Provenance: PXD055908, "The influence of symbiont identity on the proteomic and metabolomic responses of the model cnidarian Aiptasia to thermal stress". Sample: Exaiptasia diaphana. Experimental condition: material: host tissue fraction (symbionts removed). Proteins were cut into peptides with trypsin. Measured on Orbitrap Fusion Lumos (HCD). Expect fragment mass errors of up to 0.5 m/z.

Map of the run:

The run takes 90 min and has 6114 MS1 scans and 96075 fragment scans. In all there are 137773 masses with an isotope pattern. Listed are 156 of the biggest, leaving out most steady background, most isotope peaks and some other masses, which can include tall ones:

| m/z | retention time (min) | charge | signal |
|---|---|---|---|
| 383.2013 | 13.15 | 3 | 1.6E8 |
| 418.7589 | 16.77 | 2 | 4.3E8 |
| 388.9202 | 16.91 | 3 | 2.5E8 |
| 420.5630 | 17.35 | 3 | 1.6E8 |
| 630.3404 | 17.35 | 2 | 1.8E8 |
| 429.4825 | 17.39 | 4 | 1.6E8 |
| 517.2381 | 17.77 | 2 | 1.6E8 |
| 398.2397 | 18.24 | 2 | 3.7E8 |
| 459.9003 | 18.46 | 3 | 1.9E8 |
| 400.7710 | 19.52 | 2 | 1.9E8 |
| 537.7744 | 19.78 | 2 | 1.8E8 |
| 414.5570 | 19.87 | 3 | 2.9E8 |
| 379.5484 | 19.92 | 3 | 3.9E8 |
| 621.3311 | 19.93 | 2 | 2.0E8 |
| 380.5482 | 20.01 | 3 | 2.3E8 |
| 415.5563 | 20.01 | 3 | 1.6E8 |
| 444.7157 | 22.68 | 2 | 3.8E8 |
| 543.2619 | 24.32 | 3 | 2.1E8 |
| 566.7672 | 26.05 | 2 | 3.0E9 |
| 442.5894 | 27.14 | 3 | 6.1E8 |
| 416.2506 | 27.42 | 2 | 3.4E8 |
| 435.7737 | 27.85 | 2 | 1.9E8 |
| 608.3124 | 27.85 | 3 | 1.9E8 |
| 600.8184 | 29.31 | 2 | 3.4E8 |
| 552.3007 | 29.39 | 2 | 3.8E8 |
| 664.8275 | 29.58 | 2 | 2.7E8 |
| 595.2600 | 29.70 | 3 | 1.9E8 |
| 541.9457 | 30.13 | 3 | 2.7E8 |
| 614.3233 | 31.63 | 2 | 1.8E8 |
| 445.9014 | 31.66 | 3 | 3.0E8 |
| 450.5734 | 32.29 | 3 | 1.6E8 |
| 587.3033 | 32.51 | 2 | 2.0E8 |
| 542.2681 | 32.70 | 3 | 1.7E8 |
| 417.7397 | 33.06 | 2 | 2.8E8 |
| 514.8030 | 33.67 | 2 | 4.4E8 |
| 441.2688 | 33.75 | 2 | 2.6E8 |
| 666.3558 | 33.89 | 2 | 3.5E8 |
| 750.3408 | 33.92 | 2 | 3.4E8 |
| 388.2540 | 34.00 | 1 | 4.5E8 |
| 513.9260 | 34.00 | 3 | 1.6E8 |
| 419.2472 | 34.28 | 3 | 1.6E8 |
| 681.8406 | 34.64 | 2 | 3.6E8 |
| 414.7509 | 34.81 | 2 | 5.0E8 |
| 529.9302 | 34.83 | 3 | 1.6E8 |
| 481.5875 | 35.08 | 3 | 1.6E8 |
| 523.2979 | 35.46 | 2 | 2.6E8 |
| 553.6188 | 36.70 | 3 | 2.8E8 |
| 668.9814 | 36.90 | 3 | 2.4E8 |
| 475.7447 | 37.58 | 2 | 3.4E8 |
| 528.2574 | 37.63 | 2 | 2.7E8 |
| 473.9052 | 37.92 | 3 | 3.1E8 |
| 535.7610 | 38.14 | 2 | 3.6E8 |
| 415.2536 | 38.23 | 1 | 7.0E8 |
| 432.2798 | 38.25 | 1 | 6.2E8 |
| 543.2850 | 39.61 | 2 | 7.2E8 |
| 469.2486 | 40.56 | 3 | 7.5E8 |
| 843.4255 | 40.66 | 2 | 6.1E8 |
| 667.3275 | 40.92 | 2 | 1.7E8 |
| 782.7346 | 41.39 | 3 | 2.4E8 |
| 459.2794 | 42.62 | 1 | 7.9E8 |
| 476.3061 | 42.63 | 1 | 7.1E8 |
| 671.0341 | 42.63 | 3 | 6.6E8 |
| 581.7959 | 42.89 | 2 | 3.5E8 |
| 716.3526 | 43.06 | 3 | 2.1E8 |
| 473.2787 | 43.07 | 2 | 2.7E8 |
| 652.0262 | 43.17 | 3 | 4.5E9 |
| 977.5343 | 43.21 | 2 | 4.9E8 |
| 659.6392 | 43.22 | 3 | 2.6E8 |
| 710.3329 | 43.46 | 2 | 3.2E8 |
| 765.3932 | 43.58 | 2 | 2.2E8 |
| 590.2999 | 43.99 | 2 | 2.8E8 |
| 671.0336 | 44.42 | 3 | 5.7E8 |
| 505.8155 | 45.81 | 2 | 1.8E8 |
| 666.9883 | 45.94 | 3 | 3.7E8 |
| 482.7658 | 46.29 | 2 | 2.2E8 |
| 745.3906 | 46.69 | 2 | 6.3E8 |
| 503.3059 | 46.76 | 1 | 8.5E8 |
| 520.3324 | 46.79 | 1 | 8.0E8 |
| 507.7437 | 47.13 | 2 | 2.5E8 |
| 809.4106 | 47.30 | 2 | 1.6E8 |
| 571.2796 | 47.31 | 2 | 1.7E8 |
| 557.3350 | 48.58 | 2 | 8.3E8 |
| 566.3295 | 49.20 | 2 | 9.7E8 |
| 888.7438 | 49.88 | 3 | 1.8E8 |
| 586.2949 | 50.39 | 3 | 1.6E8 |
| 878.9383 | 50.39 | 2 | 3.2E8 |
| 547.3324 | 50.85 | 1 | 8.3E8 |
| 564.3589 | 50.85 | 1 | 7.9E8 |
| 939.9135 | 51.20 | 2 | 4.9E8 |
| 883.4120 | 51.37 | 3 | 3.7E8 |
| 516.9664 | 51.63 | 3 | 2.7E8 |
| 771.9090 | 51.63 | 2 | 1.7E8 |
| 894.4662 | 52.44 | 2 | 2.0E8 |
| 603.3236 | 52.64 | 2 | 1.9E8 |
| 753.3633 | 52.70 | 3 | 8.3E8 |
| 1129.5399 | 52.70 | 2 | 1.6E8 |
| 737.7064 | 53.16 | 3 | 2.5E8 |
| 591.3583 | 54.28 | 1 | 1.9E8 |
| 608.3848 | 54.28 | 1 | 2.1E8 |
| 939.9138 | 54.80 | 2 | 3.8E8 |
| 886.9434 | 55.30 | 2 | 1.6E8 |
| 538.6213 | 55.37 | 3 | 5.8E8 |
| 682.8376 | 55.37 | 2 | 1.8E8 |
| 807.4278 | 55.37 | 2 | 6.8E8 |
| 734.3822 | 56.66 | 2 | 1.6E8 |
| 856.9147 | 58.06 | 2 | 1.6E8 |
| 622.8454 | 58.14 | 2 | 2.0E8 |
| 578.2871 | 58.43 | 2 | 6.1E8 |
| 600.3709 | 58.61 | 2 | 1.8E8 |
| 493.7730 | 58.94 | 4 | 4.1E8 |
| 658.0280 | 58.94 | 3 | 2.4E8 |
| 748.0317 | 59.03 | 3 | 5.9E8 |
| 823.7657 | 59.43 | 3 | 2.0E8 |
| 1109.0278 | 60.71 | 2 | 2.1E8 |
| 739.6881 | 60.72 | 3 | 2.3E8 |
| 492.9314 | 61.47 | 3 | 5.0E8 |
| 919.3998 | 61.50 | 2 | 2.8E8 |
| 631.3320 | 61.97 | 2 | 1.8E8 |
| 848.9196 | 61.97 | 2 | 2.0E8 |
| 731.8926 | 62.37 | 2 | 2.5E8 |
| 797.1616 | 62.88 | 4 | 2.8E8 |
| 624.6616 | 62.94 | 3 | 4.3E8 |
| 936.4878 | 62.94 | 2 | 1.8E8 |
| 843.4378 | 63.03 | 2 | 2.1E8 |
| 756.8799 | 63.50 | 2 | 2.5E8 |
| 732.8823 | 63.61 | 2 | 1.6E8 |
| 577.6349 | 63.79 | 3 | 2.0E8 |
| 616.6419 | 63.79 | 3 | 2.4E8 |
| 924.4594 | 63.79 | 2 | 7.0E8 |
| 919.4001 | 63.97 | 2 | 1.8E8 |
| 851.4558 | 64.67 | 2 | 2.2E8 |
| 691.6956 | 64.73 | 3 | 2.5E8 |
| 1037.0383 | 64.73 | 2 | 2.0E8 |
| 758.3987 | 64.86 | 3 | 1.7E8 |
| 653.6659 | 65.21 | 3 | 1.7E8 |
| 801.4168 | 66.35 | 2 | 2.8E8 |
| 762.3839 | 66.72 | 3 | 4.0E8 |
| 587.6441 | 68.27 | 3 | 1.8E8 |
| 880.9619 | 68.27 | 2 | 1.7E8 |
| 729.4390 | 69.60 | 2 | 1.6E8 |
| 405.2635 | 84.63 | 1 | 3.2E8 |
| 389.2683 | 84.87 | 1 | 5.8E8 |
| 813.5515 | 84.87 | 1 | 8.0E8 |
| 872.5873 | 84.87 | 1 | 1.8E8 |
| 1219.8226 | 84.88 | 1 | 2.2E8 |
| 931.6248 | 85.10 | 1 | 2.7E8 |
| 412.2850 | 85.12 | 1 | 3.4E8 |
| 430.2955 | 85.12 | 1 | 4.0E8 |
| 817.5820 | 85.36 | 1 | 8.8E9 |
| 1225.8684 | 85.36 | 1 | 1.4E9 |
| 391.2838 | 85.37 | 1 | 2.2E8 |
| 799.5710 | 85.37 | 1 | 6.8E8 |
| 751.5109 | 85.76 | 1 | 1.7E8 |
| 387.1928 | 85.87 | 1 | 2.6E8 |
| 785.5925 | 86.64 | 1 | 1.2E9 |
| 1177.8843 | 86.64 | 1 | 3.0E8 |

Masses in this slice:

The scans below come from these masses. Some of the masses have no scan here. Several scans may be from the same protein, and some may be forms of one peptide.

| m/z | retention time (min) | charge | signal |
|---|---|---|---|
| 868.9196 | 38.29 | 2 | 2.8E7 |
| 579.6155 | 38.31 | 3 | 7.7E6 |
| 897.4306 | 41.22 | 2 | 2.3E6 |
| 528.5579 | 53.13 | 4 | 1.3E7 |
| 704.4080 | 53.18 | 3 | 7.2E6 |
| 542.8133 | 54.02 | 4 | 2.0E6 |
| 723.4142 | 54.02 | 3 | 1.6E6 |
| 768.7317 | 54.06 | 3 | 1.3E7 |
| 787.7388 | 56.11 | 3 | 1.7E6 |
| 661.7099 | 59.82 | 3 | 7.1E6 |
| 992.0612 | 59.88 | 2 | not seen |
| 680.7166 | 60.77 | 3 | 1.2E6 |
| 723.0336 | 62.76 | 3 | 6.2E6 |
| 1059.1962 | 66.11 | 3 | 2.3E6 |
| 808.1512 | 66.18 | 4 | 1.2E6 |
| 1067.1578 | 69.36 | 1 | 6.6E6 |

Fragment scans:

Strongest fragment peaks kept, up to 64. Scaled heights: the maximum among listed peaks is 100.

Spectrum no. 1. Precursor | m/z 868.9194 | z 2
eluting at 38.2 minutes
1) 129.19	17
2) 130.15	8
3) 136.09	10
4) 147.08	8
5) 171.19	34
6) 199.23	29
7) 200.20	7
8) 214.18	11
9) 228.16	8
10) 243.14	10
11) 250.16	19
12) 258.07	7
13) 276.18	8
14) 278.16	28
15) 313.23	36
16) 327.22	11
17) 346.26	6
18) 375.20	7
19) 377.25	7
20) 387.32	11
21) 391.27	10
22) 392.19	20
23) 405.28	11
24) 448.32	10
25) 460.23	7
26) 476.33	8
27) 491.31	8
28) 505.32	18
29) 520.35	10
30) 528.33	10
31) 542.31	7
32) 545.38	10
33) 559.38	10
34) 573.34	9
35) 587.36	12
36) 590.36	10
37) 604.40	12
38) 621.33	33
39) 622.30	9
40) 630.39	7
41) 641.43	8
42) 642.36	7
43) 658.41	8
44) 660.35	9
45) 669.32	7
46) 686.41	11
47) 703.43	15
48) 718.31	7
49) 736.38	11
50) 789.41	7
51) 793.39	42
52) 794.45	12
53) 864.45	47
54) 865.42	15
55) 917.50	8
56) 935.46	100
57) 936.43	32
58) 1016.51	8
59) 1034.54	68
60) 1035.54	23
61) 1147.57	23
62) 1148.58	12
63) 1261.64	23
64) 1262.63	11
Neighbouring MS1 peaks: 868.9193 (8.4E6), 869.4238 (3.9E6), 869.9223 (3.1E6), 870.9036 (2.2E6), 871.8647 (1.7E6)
Peak assignments: 129.19 y(1)-18; 136.09 immonium Y; 147.08 y(1); 171.19 a(2); 199.23 b(2); 258.07 y(2)-18; 276.18 y(2); 313.23 b(3); 387.32 y(3)-18; 405.28 y(3); 448.32 a(4); 476.33 b(4); 520.35 y(4); 573.34 b(5)-17; 590.36 b(5); 621.33 y(5); 622.30 y(5)+i; 686.41 b(6)-17; 703.43 b(6); 718.31 y(6)-18; 736.38 y(6); 793.39 y(7); 794.45 y(7)+i; 864.45 y(8); 865.42 y(8)+i; 917.50 y(9)-18; 935.46 y(9); 936.43 y(9)+i; 1016.51 y(10)-18; 1034.54 y(10); 1035.54 y(10)+i; 1147.57 y(11); 1148.58 y(11)+i; 1261.64 y(12); 1262.63 y(12)+i
What it could be:
- VVNYNLVAAGDTDEEK [0.99]
Protein: Calponin-homology (CH) domain-containing protein (A0A913YPS9)

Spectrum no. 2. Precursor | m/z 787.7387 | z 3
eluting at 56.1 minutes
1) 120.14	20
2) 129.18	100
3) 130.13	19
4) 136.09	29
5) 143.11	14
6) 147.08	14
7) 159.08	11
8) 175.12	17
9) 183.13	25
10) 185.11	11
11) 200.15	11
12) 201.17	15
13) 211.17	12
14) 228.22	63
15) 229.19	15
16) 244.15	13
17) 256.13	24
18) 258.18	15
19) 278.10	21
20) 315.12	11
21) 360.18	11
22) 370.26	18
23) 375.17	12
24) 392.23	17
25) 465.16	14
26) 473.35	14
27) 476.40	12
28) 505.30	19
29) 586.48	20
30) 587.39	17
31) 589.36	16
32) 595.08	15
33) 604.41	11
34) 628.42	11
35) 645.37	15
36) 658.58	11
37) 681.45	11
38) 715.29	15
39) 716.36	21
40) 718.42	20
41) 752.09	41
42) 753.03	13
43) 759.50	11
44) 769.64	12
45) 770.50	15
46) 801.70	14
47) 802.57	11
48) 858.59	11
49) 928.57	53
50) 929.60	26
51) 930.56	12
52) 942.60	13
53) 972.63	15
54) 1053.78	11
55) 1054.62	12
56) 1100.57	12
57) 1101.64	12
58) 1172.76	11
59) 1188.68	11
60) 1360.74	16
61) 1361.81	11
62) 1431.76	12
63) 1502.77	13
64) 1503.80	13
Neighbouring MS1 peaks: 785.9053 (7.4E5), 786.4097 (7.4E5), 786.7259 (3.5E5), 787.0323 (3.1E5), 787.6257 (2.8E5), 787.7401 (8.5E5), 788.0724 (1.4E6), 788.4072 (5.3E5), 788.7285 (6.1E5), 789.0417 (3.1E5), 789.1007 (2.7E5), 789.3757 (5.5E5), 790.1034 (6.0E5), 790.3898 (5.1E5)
Peak assignments: 129.18 a(1); 136.09 immonium Y; 175.12 y(1); 228.22 a(2) or y(2)-18; 256.13 b(2); 360.18 y(3); 370.26 b(3); 473.35 y(4); 505.30 a(4); 586.48 y(5); 595.08 y(10)^2; 716.36 y(13)^2; 752.09 y(14)^2; 801.70 y(15)^2; 972.63 y(8); 1053.78 y(19)^2; 1188.68 y(10); 1360.74 y(12); 1361.81 y(12)+i; 1431.76 y(13); 1502.77 y(14); 1503.80 y(14)+i
What it could be:
- [Carbamidomethyl]-VVNYNLVAAGDTDEEKLLNAR [0.65]
- none of these [0.35]
Protein: Calponin-homology (CH) domain-containing protein (A0A913YPS9), if the peptide is right

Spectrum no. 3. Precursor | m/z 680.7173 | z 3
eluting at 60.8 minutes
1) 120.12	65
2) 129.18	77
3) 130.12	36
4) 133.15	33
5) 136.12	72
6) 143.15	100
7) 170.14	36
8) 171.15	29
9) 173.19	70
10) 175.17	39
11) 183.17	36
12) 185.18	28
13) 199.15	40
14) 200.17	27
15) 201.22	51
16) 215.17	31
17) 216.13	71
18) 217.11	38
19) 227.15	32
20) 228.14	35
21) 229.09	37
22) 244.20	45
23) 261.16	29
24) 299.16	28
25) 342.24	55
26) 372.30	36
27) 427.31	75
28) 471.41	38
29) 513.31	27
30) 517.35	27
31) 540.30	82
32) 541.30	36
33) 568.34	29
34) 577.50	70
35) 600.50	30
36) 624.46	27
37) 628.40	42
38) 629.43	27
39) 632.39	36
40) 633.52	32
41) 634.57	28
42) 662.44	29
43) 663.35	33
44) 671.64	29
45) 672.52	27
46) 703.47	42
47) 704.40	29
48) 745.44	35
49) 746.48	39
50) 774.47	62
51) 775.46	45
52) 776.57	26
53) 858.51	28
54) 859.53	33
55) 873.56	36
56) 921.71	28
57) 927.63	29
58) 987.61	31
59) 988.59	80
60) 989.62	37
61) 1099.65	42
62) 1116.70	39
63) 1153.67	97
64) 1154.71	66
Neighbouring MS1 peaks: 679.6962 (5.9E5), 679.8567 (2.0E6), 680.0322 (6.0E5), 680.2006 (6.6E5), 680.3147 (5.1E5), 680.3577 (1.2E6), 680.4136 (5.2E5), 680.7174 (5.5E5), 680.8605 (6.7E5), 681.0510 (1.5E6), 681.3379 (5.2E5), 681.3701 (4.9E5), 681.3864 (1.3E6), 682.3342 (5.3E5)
Peak assignments: 129.18 y(1)-18; 136.12 immonium Y; 143.15 a(1); 228.14 b(2); 244.20 y(2); 299.16 b(3); 372.30 y(3); 427.31 b(4); 471.41 y(4); 540.30 b(5); 541.30 b(5)+i; 568.34 y(10)-18^2; 577.50 y(10)^2; 600.50 y(5); 662.44 b(12)-18^2; 671.64 b(12)^2; 703.47 b(6); 774.47 b(7); 927.63 y(8); 1153.67 y(10); 1154.71 y(10)+i
What it could be:
- [Carbamidomethyl]-IGAQIYALPEDLVEVKPK [0.75]
- none of these [0.25]
Protein: Calponin-homology (CH) domain-containing protein (A0A913YPS9), if the peptide is right

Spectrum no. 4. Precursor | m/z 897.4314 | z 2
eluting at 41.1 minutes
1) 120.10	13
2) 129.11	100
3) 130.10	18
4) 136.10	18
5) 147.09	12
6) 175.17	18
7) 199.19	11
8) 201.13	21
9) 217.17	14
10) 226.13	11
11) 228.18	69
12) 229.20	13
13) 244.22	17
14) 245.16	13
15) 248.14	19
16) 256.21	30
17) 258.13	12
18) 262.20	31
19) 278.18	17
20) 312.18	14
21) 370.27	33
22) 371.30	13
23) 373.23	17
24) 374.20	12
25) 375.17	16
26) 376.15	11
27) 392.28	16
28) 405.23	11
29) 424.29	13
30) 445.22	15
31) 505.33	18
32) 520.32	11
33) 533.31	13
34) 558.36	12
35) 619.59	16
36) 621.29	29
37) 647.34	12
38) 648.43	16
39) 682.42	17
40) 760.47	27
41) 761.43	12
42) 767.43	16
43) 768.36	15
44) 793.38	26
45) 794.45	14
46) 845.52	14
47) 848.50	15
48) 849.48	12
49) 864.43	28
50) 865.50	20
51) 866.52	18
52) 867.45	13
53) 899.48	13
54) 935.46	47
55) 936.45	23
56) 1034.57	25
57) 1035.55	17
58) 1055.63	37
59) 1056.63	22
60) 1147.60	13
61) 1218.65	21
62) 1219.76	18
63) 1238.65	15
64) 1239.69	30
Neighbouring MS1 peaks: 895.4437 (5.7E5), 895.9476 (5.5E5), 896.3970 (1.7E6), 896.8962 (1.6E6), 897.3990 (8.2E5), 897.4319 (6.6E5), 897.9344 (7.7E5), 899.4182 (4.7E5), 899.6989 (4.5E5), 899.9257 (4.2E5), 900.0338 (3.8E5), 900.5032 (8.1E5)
Against scan 1, the neutral mass is about 57.02 Da heavier. The peaks in common include scan 1's y(3), y(4), y(5), y(7), y(8), y(9), y(10) and y(11). Shifted by that mass: that scan's b(2) to 256.21, b(3) to 370.27, b(4) to 533.31, b(5) to 647.34, b(6) to 760.47.
Peak assignments: 129.11 a(1); 136.10 immonium Y; 147.09 y(1); 228.18 a(2); 256.21 b(2); 370.27 b(3); 405.23 y(3); 505.33 a(4); 520.32 y(4); 533.31 b(4); 621.29 y(5); 647.34 b(5); 760.47 b(6); 761.43 b(6)+i; 793.38 y(7); 794.45 y(7)+i; 864.43 y(8); 935.46 y(9); 936.45 y(9)+i; 1034.57 y(10); 1035.55 y(10)+i; 1147.60 y(11)
What it could be:
- [Carbamidomethyl]-VVNYNLVAAGDTDEEK [0.75]
- none of these [0.25]
Protein: Calponin-homology (CH) domain-containing protein (A0A913YPS9), if the peptide is right

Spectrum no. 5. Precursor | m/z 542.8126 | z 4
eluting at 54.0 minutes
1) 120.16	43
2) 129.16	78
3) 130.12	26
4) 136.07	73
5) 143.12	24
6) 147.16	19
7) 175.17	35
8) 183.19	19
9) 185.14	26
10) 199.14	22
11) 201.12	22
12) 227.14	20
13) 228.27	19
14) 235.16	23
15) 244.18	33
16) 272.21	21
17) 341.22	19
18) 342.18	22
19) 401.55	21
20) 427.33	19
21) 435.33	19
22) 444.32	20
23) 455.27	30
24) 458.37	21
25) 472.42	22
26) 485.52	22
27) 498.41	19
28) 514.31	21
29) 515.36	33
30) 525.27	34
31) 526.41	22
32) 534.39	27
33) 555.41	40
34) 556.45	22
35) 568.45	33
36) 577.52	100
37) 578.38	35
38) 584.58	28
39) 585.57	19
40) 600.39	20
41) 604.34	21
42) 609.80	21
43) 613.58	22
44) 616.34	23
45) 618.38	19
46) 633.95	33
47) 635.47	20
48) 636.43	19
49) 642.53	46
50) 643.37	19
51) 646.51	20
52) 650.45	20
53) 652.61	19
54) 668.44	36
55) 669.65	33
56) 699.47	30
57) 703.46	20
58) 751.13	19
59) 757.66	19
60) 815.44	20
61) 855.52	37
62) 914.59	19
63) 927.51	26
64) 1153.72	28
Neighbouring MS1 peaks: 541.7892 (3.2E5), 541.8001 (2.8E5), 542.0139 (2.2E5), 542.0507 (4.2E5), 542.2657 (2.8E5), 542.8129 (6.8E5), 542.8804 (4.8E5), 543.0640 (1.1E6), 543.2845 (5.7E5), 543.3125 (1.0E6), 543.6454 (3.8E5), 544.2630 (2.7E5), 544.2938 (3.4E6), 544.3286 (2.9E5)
Peak assignments: 129.16 y(1)-18; 136.07 immonium Y; 147.16 y(1); 227.14 y(2)-17; 244.18 y(2); 427.33 b(4); 555.41 b(5); 577.52 y(10)^2; 600.39 y(5); 633.95 y(11)^2; 642.53 b(17)^3; 650.45 b(6)-18; 668.44 b(6); 699.47 y(6); 751.13 y(13)^2; 927.51 y(8); 1153.72 y(10)
What it could be:
- [Carbamidomethyl]-KIGAQIYALPEDLVEVKPK [0.60]
- none of these [0.40]
Protein: Calponin-homology (CH) domain-containing protein (A0A913YPS9), if the peptide is right

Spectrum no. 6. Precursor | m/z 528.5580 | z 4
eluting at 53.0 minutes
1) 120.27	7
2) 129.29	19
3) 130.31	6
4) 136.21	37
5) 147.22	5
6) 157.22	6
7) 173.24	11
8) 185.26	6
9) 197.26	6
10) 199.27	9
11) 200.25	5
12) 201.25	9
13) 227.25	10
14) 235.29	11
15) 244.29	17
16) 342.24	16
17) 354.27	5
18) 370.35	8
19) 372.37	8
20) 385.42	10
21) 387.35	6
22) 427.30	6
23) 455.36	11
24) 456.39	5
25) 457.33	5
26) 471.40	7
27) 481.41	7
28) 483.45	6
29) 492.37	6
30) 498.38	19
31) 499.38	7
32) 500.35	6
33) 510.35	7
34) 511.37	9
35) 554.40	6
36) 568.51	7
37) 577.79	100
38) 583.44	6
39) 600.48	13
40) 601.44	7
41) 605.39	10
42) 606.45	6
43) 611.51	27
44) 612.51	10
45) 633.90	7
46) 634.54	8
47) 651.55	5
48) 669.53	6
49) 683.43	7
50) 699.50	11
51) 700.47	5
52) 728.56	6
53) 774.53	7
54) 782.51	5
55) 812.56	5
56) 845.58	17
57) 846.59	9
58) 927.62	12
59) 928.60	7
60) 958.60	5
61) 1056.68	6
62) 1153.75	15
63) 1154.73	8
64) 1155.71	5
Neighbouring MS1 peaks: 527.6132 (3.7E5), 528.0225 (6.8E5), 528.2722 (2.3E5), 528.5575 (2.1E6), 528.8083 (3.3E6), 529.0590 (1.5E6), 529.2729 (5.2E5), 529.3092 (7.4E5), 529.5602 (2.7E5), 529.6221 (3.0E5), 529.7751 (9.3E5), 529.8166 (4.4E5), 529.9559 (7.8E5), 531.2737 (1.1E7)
Peak assignments: 136.21 immonium Y; 147.22 y(1); 227.25 y(2)-17; 244.29 y(2); 370.35 b(4); 372.37 y(3); 385.42 y(10)^3; 471.40 y(4); 481.41 b(5)-17; 498.38 b(5); 499.38 b(5)+i; 577.79 y(10)^2; 600.48 y(5); 601.44 y(5)+i; 605.39 y(16)^3; 611.51 b(6); 612.51 b(6)+i; 633.90 y(11)^2; 669.53 y(12)^2; 699.50 y(6); 700.47 y(6)+i; 774.53 b(7); 812.56 y(7); 845.58 b(8); 846.59 b(8)+i; 927.62 y(8); 928.60 y(8)+i; 958.60 b(9); 1056.68 y(9); 1153.75 y(10); 1154.73 y(10)+i
What it could be:
- KIGAQIYALPEDLVEVKPK [0.99]
Protein: Calponin-homology (CH) domain-containing protein (A0A913YPS9)

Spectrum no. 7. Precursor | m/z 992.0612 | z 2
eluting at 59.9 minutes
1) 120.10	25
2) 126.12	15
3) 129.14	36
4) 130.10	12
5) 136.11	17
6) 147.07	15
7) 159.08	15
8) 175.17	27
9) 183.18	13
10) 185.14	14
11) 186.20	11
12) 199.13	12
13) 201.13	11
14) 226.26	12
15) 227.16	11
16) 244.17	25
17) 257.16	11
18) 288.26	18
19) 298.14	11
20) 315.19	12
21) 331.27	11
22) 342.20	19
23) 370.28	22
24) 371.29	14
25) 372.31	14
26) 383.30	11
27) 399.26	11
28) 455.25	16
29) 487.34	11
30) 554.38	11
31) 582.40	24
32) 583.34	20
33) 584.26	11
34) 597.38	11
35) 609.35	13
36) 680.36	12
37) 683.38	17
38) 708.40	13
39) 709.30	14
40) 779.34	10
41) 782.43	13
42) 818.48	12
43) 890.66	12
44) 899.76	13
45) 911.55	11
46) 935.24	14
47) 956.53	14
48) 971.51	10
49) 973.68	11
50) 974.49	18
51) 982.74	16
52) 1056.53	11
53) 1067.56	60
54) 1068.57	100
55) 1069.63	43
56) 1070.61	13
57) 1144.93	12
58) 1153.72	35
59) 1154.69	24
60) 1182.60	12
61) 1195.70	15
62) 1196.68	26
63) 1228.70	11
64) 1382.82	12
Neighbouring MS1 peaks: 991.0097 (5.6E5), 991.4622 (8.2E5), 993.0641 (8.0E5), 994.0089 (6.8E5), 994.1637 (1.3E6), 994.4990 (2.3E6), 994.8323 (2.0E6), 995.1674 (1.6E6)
Against scan 6, this peptide measures about 128.10 Da lighter. The peaks in common include scan 6's y(1), y(2), y(3) and y(10). Moved by the same mass: scan 6's b(5) to 370.28 (b(4) here).
Peak assignments: 129.14 y(1)-18; 136.11 immonium Y; 147.07 y(1); 226.26 y(2)-18; 244.17 y(2); 342.20 a(4); 370.28 b(4); 372.31 y(3); 455.25 a(5); 582.40 y(5)-18; 1056.53 y(9) or b(10); 1153.72 y(10); 1154.69 y(10)+i
What it could be:
- IGAQIYALPEDLVEVKPK [0.90]
Protein: Calponin-homology (CH) domain-containing protein (A0A913YPS9)

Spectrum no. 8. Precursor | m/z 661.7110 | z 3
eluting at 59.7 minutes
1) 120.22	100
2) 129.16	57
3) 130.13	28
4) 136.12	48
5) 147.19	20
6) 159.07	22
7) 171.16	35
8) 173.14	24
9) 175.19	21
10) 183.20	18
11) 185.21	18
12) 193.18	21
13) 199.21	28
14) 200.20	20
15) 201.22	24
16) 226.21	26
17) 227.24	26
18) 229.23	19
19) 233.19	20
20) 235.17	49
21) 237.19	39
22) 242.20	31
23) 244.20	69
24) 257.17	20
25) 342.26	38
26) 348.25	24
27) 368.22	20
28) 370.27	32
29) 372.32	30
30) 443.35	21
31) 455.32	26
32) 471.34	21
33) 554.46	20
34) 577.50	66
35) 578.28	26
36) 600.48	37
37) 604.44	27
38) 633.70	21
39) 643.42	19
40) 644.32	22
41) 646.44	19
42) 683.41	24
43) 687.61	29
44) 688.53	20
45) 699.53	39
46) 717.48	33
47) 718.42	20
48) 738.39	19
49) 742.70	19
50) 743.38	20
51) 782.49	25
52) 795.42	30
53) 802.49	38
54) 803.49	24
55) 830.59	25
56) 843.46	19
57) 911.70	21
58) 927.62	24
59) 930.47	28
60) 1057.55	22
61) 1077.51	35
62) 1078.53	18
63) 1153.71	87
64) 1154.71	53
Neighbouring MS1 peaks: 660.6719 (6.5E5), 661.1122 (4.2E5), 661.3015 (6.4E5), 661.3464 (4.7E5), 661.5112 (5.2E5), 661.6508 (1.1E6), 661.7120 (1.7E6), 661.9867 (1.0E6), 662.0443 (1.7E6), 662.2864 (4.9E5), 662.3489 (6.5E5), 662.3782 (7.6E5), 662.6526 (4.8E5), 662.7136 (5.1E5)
Same neutral mass as scan 7, at another charge and at about the same time. Recurring here: that scan's b(4), y(1), y(2), y(3) and y(10).
Peak assignments: 129.16 y(1)-18; 136.12 immonium Y; 147.19 y(1); 171.16 b(2); 226.21 y(2)-18; 227.24 y(2)-17; 242.20 b(3); 244.20 y(2); 342.26 a(4); 370.27 b(4); 372.32 y(3); 455.32 a(5) or b(9)-18^2; 471.34 y(4); 577.50 y(10)^2; 600.48 y(5); 646.44 b(6); 683.41 b(13)-18^2; 699.53 y(6); 717.48 b(7); 718.42 b(7)+i; 830.59 b(8); 927.62 y(8) or b(9); 1153.71 y(10); 1154.71 y(10)+i
What it could be:
- IGAQIYALPEDLVEVKPK [0.99]
Protein: Calponin-homology (CH) domain-containing protein (A0A913YPS9)

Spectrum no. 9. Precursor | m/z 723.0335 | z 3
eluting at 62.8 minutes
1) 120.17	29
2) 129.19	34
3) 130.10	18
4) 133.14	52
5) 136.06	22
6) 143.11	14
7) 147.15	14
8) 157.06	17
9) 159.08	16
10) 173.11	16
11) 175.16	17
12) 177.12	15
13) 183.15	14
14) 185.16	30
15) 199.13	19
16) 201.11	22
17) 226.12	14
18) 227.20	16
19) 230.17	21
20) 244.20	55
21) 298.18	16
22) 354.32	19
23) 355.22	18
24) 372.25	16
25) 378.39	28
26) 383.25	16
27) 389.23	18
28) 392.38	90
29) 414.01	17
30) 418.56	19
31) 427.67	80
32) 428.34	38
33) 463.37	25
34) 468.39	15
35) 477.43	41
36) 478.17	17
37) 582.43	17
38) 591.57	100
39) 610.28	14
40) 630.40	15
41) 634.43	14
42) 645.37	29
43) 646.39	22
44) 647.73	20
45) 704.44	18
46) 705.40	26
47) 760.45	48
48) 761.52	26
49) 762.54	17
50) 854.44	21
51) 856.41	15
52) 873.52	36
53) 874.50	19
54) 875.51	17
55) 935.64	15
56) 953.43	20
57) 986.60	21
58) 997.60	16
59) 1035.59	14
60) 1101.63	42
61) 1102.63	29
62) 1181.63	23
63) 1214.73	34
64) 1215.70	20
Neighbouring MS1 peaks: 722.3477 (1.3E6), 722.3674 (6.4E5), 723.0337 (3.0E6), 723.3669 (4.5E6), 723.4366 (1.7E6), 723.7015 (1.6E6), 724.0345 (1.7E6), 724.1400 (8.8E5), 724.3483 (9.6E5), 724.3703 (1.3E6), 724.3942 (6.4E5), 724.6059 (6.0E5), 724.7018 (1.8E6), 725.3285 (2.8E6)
Peak assignments: 129.19 y(1)-18; 147.15 y(1); 185.16 b(2); 227.20 y(2)-17; 244.20 y(2); 298.18 b(3); 354.32 y(3)-18; 372.25 y(3); 392.38 b(7)^2; 427.67 b(8)^2; 468.39 y(4)-17 or b(9)-18^2; 477.43 b(9)^2; 582.43 b(11)-18^2; 591.57 b(11)^2; 645.37 y(5); 704.44 b(13)^2; 760.45 y(6); 854.44 b(8); 873.52 y(7); 874.50 y(7)+i; 935.64 y(16)^2; 953.43 b(9); 986.60 y(8); 1035.59 y(18)^2; 1101.63 y(9); 1102.63 y(9)+i; 1181.63 b(11); 1214.73 y(10); 1215.70 y(10)+i
What it could be:
- PSIC[Carbamidomethyl]TSHAVIDLIDC[Carbamidomethyl]IQPK [0.99]
Protein: Calponin-homology (CH) domain-containing protein (A0A913YPS9)

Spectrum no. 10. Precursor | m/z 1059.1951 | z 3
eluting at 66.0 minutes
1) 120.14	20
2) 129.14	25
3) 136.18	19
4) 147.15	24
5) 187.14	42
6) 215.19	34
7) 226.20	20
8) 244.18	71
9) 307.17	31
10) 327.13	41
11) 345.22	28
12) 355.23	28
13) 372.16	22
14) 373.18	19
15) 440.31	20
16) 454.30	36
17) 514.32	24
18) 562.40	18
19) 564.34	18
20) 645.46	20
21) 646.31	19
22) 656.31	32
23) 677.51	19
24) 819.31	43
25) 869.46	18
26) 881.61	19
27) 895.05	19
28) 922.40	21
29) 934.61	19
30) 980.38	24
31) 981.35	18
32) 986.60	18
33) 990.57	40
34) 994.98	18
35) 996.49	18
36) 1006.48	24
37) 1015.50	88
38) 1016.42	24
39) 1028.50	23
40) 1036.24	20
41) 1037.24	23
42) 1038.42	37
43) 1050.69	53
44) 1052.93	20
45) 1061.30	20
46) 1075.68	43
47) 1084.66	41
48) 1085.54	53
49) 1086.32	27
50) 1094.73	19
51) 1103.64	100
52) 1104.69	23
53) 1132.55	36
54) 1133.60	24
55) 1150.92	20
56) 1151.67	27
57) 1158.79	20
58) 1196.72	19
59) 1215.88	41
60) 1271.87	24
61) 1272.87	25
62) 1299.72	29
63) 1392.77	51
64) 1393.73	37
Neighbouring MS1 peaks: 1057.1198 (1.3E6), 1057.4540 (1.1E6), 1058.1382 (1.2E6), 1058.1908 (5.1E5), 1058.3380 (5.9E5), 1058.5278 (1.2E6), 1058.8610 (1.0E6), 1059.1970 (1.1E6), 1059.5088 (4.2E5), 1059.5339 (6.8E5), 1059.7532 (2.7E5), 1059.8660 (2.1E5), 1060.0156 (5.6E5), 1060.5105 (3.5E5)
Peak assignments: 120.14 immonium F; 129.14 y(1)-18; 147.15 y(1); 226.20 y(2)-18 or b(2)-18; 244.18 y(2) or b(2); 327.13 b(3)-18; 345.22 b(3); 355.23 y(3)-17; 372.16 y(3); 440.31 b(4)-18; 645.46 y(5); 895.05 b(16)^2; 934.61 b(25)^3; 980.38 b(18)^2; 986.60 y(8); 1006.48 b(9); 1015.50 y(27)^3; 1103.64 b(10); 1104.69 b(10)+i; 1150.92 b(21)^2; 1196.72 y(10)-18 or y(21)-18^2
What it could be:
- ENTITGFKDPSIC[Carbamidomethyl]TSHAVIDLIDC[Carbamidomethyl]IQPK with an M+3 precursor [0.85]
- none of these [0.15]
Protein: Calponin-homology (CH) domain-containing protein (A0A913YPS9)

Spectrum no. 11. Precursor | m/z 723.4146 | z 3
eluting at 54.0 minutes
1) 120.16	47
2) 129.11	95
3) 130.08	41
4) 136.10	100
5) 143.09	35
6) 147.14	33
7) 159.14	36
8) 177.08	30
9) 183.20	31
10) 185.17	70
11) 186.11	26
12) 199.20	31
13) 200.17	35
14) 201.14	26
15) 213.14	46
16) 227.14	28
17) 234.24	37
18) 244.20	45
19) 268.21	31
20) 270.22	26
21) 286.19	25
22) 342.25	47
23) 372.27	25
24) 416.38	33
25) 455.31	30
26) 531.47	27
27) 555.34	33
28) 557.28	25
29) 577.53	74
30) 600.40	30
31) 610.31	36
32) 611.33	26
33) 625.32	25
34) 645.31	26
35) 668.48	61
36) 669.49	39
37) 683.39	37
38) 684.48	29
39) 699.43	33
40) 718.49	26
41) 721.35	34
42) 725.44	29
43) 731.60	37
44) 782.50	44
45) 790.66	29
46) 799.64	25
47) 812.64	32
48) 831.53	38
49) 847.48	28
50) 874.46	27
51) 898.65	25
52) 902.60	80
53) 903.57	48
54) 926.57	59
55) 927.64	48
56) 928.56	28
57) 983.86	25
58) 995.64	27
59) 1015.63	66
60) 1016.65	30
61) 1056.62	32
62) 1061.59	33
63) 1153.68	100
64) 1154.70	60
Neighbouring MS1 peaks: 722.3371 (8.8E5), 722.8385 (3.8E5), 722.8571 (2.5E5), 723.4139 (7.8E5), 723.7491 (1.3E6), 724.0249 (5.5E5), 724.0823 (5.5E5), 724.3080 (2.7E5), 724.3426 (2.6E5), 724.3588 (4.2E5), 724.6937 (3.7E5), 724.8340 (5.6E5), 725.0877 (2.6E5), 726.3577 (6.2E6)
Compared with scan 6, this peptide measures about 57.02 Da heavier. Recurring here: that scan's y(3), y(5), y(6), y(7), y(8), y(9), y(10) and y(10)^2. Shifted by that mass: that scan's b(5) to 555.34, b(6) to 668.48, b(7) to 831.53, b(8) to 902.60, b(9) to 1015.63.
Peak assignments: 129.11 y(1)-18; 136.10 immonium Y; 147.14 y(1); 227.14 y(2)-17; 244.20 y(2); 372.27 y(3); 416.38 b(7)^2; 555.34 b(5); 557.28 b(10)^2; 577.53 y(10)^2; 600.40 y(5); 668.48 b(6); 699.43 y(6); 812.64 y(7); 831.53 b(7); 874.46 a(8); 902.60 b(8); 903.57 b(8)+i; 927.64 y(8); 928.56 y(8)+i; 1015.63 b(9); 1016.65 b(9)+i; 1056.62 y(9); 1153.68 y(10); 1154.70 y(10)+i
What it could be:
- [Carbamidomethyl]-KIGAQIYALPEDLVEVKPK [0.60]
- none of these [0.40]
Protein: Calponin-homology (CH) domain-containing protein (A0A913YPS9), if the peptide is right

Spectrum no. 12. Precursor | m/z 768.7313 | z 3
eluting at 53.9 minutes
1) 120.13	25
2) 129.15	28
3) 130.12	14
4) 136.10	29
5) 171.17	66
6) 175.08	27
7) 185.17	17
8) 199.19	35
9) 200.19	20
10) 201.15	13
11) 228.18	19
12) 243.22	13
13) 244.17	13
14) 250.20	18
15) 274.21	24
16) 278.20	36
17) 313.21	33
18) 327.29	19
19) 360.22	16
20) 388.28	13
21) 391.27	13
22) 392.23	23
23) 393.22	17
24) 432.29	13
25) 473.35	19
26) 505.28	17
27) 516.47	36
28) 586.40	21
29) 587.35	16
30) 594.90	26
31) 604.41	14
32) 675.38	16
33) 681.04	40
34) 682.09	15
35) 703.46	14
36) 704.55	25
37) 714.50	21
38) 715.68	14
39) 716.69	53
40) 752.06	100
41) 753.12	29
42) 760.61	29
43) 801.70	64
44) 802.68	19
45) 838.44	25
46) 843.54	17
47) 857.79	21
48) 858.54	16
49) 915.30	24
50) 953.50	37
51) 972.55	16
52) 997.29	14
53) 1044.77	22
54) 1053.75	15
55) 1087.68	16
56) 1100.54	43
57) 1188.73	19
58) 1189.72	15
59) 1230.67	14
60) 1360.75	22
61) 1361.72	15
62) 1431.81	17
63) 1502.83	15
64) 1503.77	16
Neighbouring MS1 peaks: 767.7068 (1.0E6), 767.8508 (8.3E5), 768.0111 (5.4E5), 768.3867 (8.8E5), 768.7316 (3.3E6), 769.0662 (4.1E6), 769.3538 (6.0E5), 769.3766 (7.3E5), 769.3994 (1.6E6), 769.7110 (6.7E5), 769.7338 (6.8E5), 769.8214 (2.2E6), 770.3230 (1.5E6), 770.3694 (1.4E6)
Relative to scan 1, this peptide measures about 567.35 Da heavier. Shared peaks include scan 1's b(2), b(3) and b(6). Moved by the same mass: that scan's y(1) to 714.50 (y(6) here), y(2) to 843.54 (y(7) here), y(3) to 972.55 (y(8) here), y(4) to 1087.68 (y(9) here), y(5) to 1188.73 (y(10) here).
Peak assignments: 136.10 immonium Y; 171.17 a(2); 175.08 y(1); 199.19 b(2); 228.18 y(2)-18; 313.21 b(3); 360.22 y(3); 473.35 y(4); 586.40 y(5); 594.90 y(10)^2; 675.38 a(6); 681.04 y(12)^2; 703.46 b(6); 714.50 y(6); 716.69 y(13)^2; 752.06 y(14)^2; 801.70 y(15)^2; 843.54 y(7); 857.79 y(16)^2; 915.30 y(17)^2; 972.55 y(8); 1044.77 y(19)-18^2; 1053.75 y(19)^2; 1087.68 y(9); 1188.73 y(10); 1189.72 y(10)+i; 1360.75 y(12); 1361.72 y(12)+i; 1431.81 y(13); 1502.83 y(14); 1503.77 y(14)+i
What it could be:
- VVNYNLVAAGDTDEEKLLNAR [0.99]
Protein: Calponin-homology (CH) domain-containing protein (A0A913YPS9)

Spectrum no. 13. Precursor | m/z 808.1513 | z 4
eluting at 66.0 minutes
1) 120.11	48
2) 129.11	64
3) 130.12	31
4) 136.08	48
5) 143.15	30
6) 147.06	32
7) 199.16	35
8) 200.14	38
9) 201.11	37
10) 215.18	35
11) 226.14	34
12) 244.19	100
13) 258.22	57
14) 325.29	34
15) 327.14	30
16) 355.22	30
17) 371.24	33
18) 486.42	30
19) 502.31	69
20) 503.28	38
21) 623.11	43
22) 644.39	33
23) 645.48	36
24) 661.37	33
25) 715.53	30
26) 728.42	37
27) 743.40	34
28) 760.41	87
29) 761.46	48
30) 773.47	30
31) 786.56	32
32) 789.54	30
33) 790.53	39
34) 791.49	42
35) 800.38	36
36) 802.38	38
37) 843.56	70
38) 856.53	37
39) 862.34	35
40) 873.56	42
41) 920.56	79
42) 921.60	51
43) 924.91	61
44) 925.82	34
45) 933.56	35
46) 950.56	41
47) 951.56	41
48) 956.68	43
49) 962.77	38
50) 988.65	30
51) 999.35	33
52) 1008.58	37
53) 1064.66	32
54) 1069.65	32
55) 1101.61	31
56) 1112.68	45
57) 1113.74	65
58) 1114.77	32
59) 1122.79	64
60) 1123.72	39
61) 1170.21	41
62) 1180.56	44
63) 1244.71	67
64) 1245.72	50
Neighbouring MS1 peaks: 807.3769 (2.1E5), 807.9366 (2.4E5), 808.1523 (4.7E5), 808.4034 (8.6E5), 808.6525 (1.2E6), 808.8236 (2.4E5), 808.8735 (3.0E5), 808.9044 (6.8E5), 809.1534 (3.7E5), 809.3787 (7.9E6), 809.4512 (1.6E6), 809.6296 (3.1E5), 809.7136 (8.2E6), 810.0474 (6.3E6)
Peak assignments: 120.11 immonium F; 129.11 y(1)-18; 147.06 y(1); 244.19 y(2) or b(2); 355.22 y(3)-17; 645.48 y(5); 760.41 y(6); 761.46 y(6)+i; 873.56 y(7); 962.77 y(25)^3; 1008.58 b(18)^2; 1101.61 y(9); 1112.68 y(19)^2; 1122.79 b(20)^2; 1170.21 y(20)^2
What it could be:
- ENTITGFKDPSIC[Carbamidomethyl]TSH[Carbamidomethyl]AVIDLIDC[Carbamidomethyl]IQPK [0.30]
- none of these [0.70]
Protein: Calponin-homology (CH) domain-containing protein (A0A913YPS9), if the peptide is right

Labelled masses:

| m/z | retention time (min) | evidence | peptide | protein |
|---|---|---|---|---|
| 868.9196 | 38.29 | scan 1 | VVNYNLVAAGDTDEEK | Calponin-homology (CH) domain-containing protein (A0A913YPS9) |
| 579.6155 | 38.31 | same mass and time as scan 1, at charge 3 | VVNYNLVAAGDTDEEK | Calponin-homology (CH) domain-containing protein (A0A913YPS9) |
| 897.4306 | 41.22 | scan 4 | [Carbamidomethyl]-VVNYNLVAAGDTDEEK (uncertain) | Calponin-homology (CH) domain-containing protein (A0A913YPS9), if the peptide is right |
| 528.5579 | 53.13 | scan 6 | KIGAQIYALPEDLVEVKPK | Calponin-homology (CH) domain-containing protein (A0A913YPS9) |
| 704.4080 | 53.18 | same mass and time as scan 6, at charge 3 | KIGAQIYALPEDLVEVKPK | Calponin-homology (CH) domain-containing protein (A0A913YPS9) |
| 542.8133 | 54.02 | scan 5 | [Carbamidomethyl]-KIGAQIYALPEDLVEVKPK (uncertain) | Calponin-homology (CH) domain-containing protein (A0A913YPS9), if the peptide is right |
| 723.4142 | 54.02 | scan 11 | [Carbamidomethyl]-KIGAQIYALPEDLVEVKPK (uncertain) | Calponin-homology (CH) domain-containing protein (A0A913YPS9), if the peptide is right |
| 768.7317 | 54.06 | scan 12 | VVNYNLVAAGDTDEEKLLNAR | Calponin-homology (CH) domain-containing protein (A0A913YPS9) |
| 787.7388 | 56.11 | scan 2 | [Carbamidomethyl]-VVNYNLVAAGDTDEEKLLNAR (uncertain) | Calponin-homology (CH) domain-containing protein (A0A913YPS9), if the peptide is right |
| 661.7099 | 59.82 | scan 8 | IGAQIYALPEDLVEVKPK | Calponin-homology (CH) domain-containing protein (A0A913YPS9) |
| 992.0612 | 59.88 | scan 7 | IGAQIYALPEDLVEVKPK | Calponin-homology (CH) domain-containing protein (A0A913YPS9) |
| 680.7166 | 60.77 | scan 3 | [Carbamidomethyl]-IGAQIYALPEDLVEVKPK (uncertain) | Calponin-homology (CH) domain-containing protein (A0A913YPS9), if the peptide is right |
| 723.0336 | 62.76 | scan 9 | PSIC[Carbamidomethyl]TSHAVIDLIDC[Carbamidomethyl]IQPK | Calponin-homology (CH) domain-containing protein (A0A913YPS9) |
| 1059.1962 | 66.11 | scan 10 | ENTITGFKDPSIC[Carbamidomethyl]TSHAVIDLIDC[Carbamidomethyl]IQPK with an M+3 precursor | Calponin-homology (CH) domain-containing protein (A0A913YPS9) |
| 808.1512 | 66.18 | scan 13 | ENTITGFKDPSIC[Carbamidomethyl]TSH[Carbamidomethyl]AVIDLIDC[Carbamidomethyl]IQPK (only a guess) | Calponin-homology (CH) domain-containing protein (A0A913YPS9), if the peptide is right |
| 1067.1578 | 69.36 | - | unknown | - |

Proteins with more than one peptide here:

- Scans 1, 6, 7, 8, 9, 10 and 12: 6 peptides of Calponin-homology (CH) domain-containing protein (A0A913YPS9). These scans cover residues 311-359 and 367-385 of its 413 residues. Scans 2, 3, 4, 5, 11 and 13 may belong here too.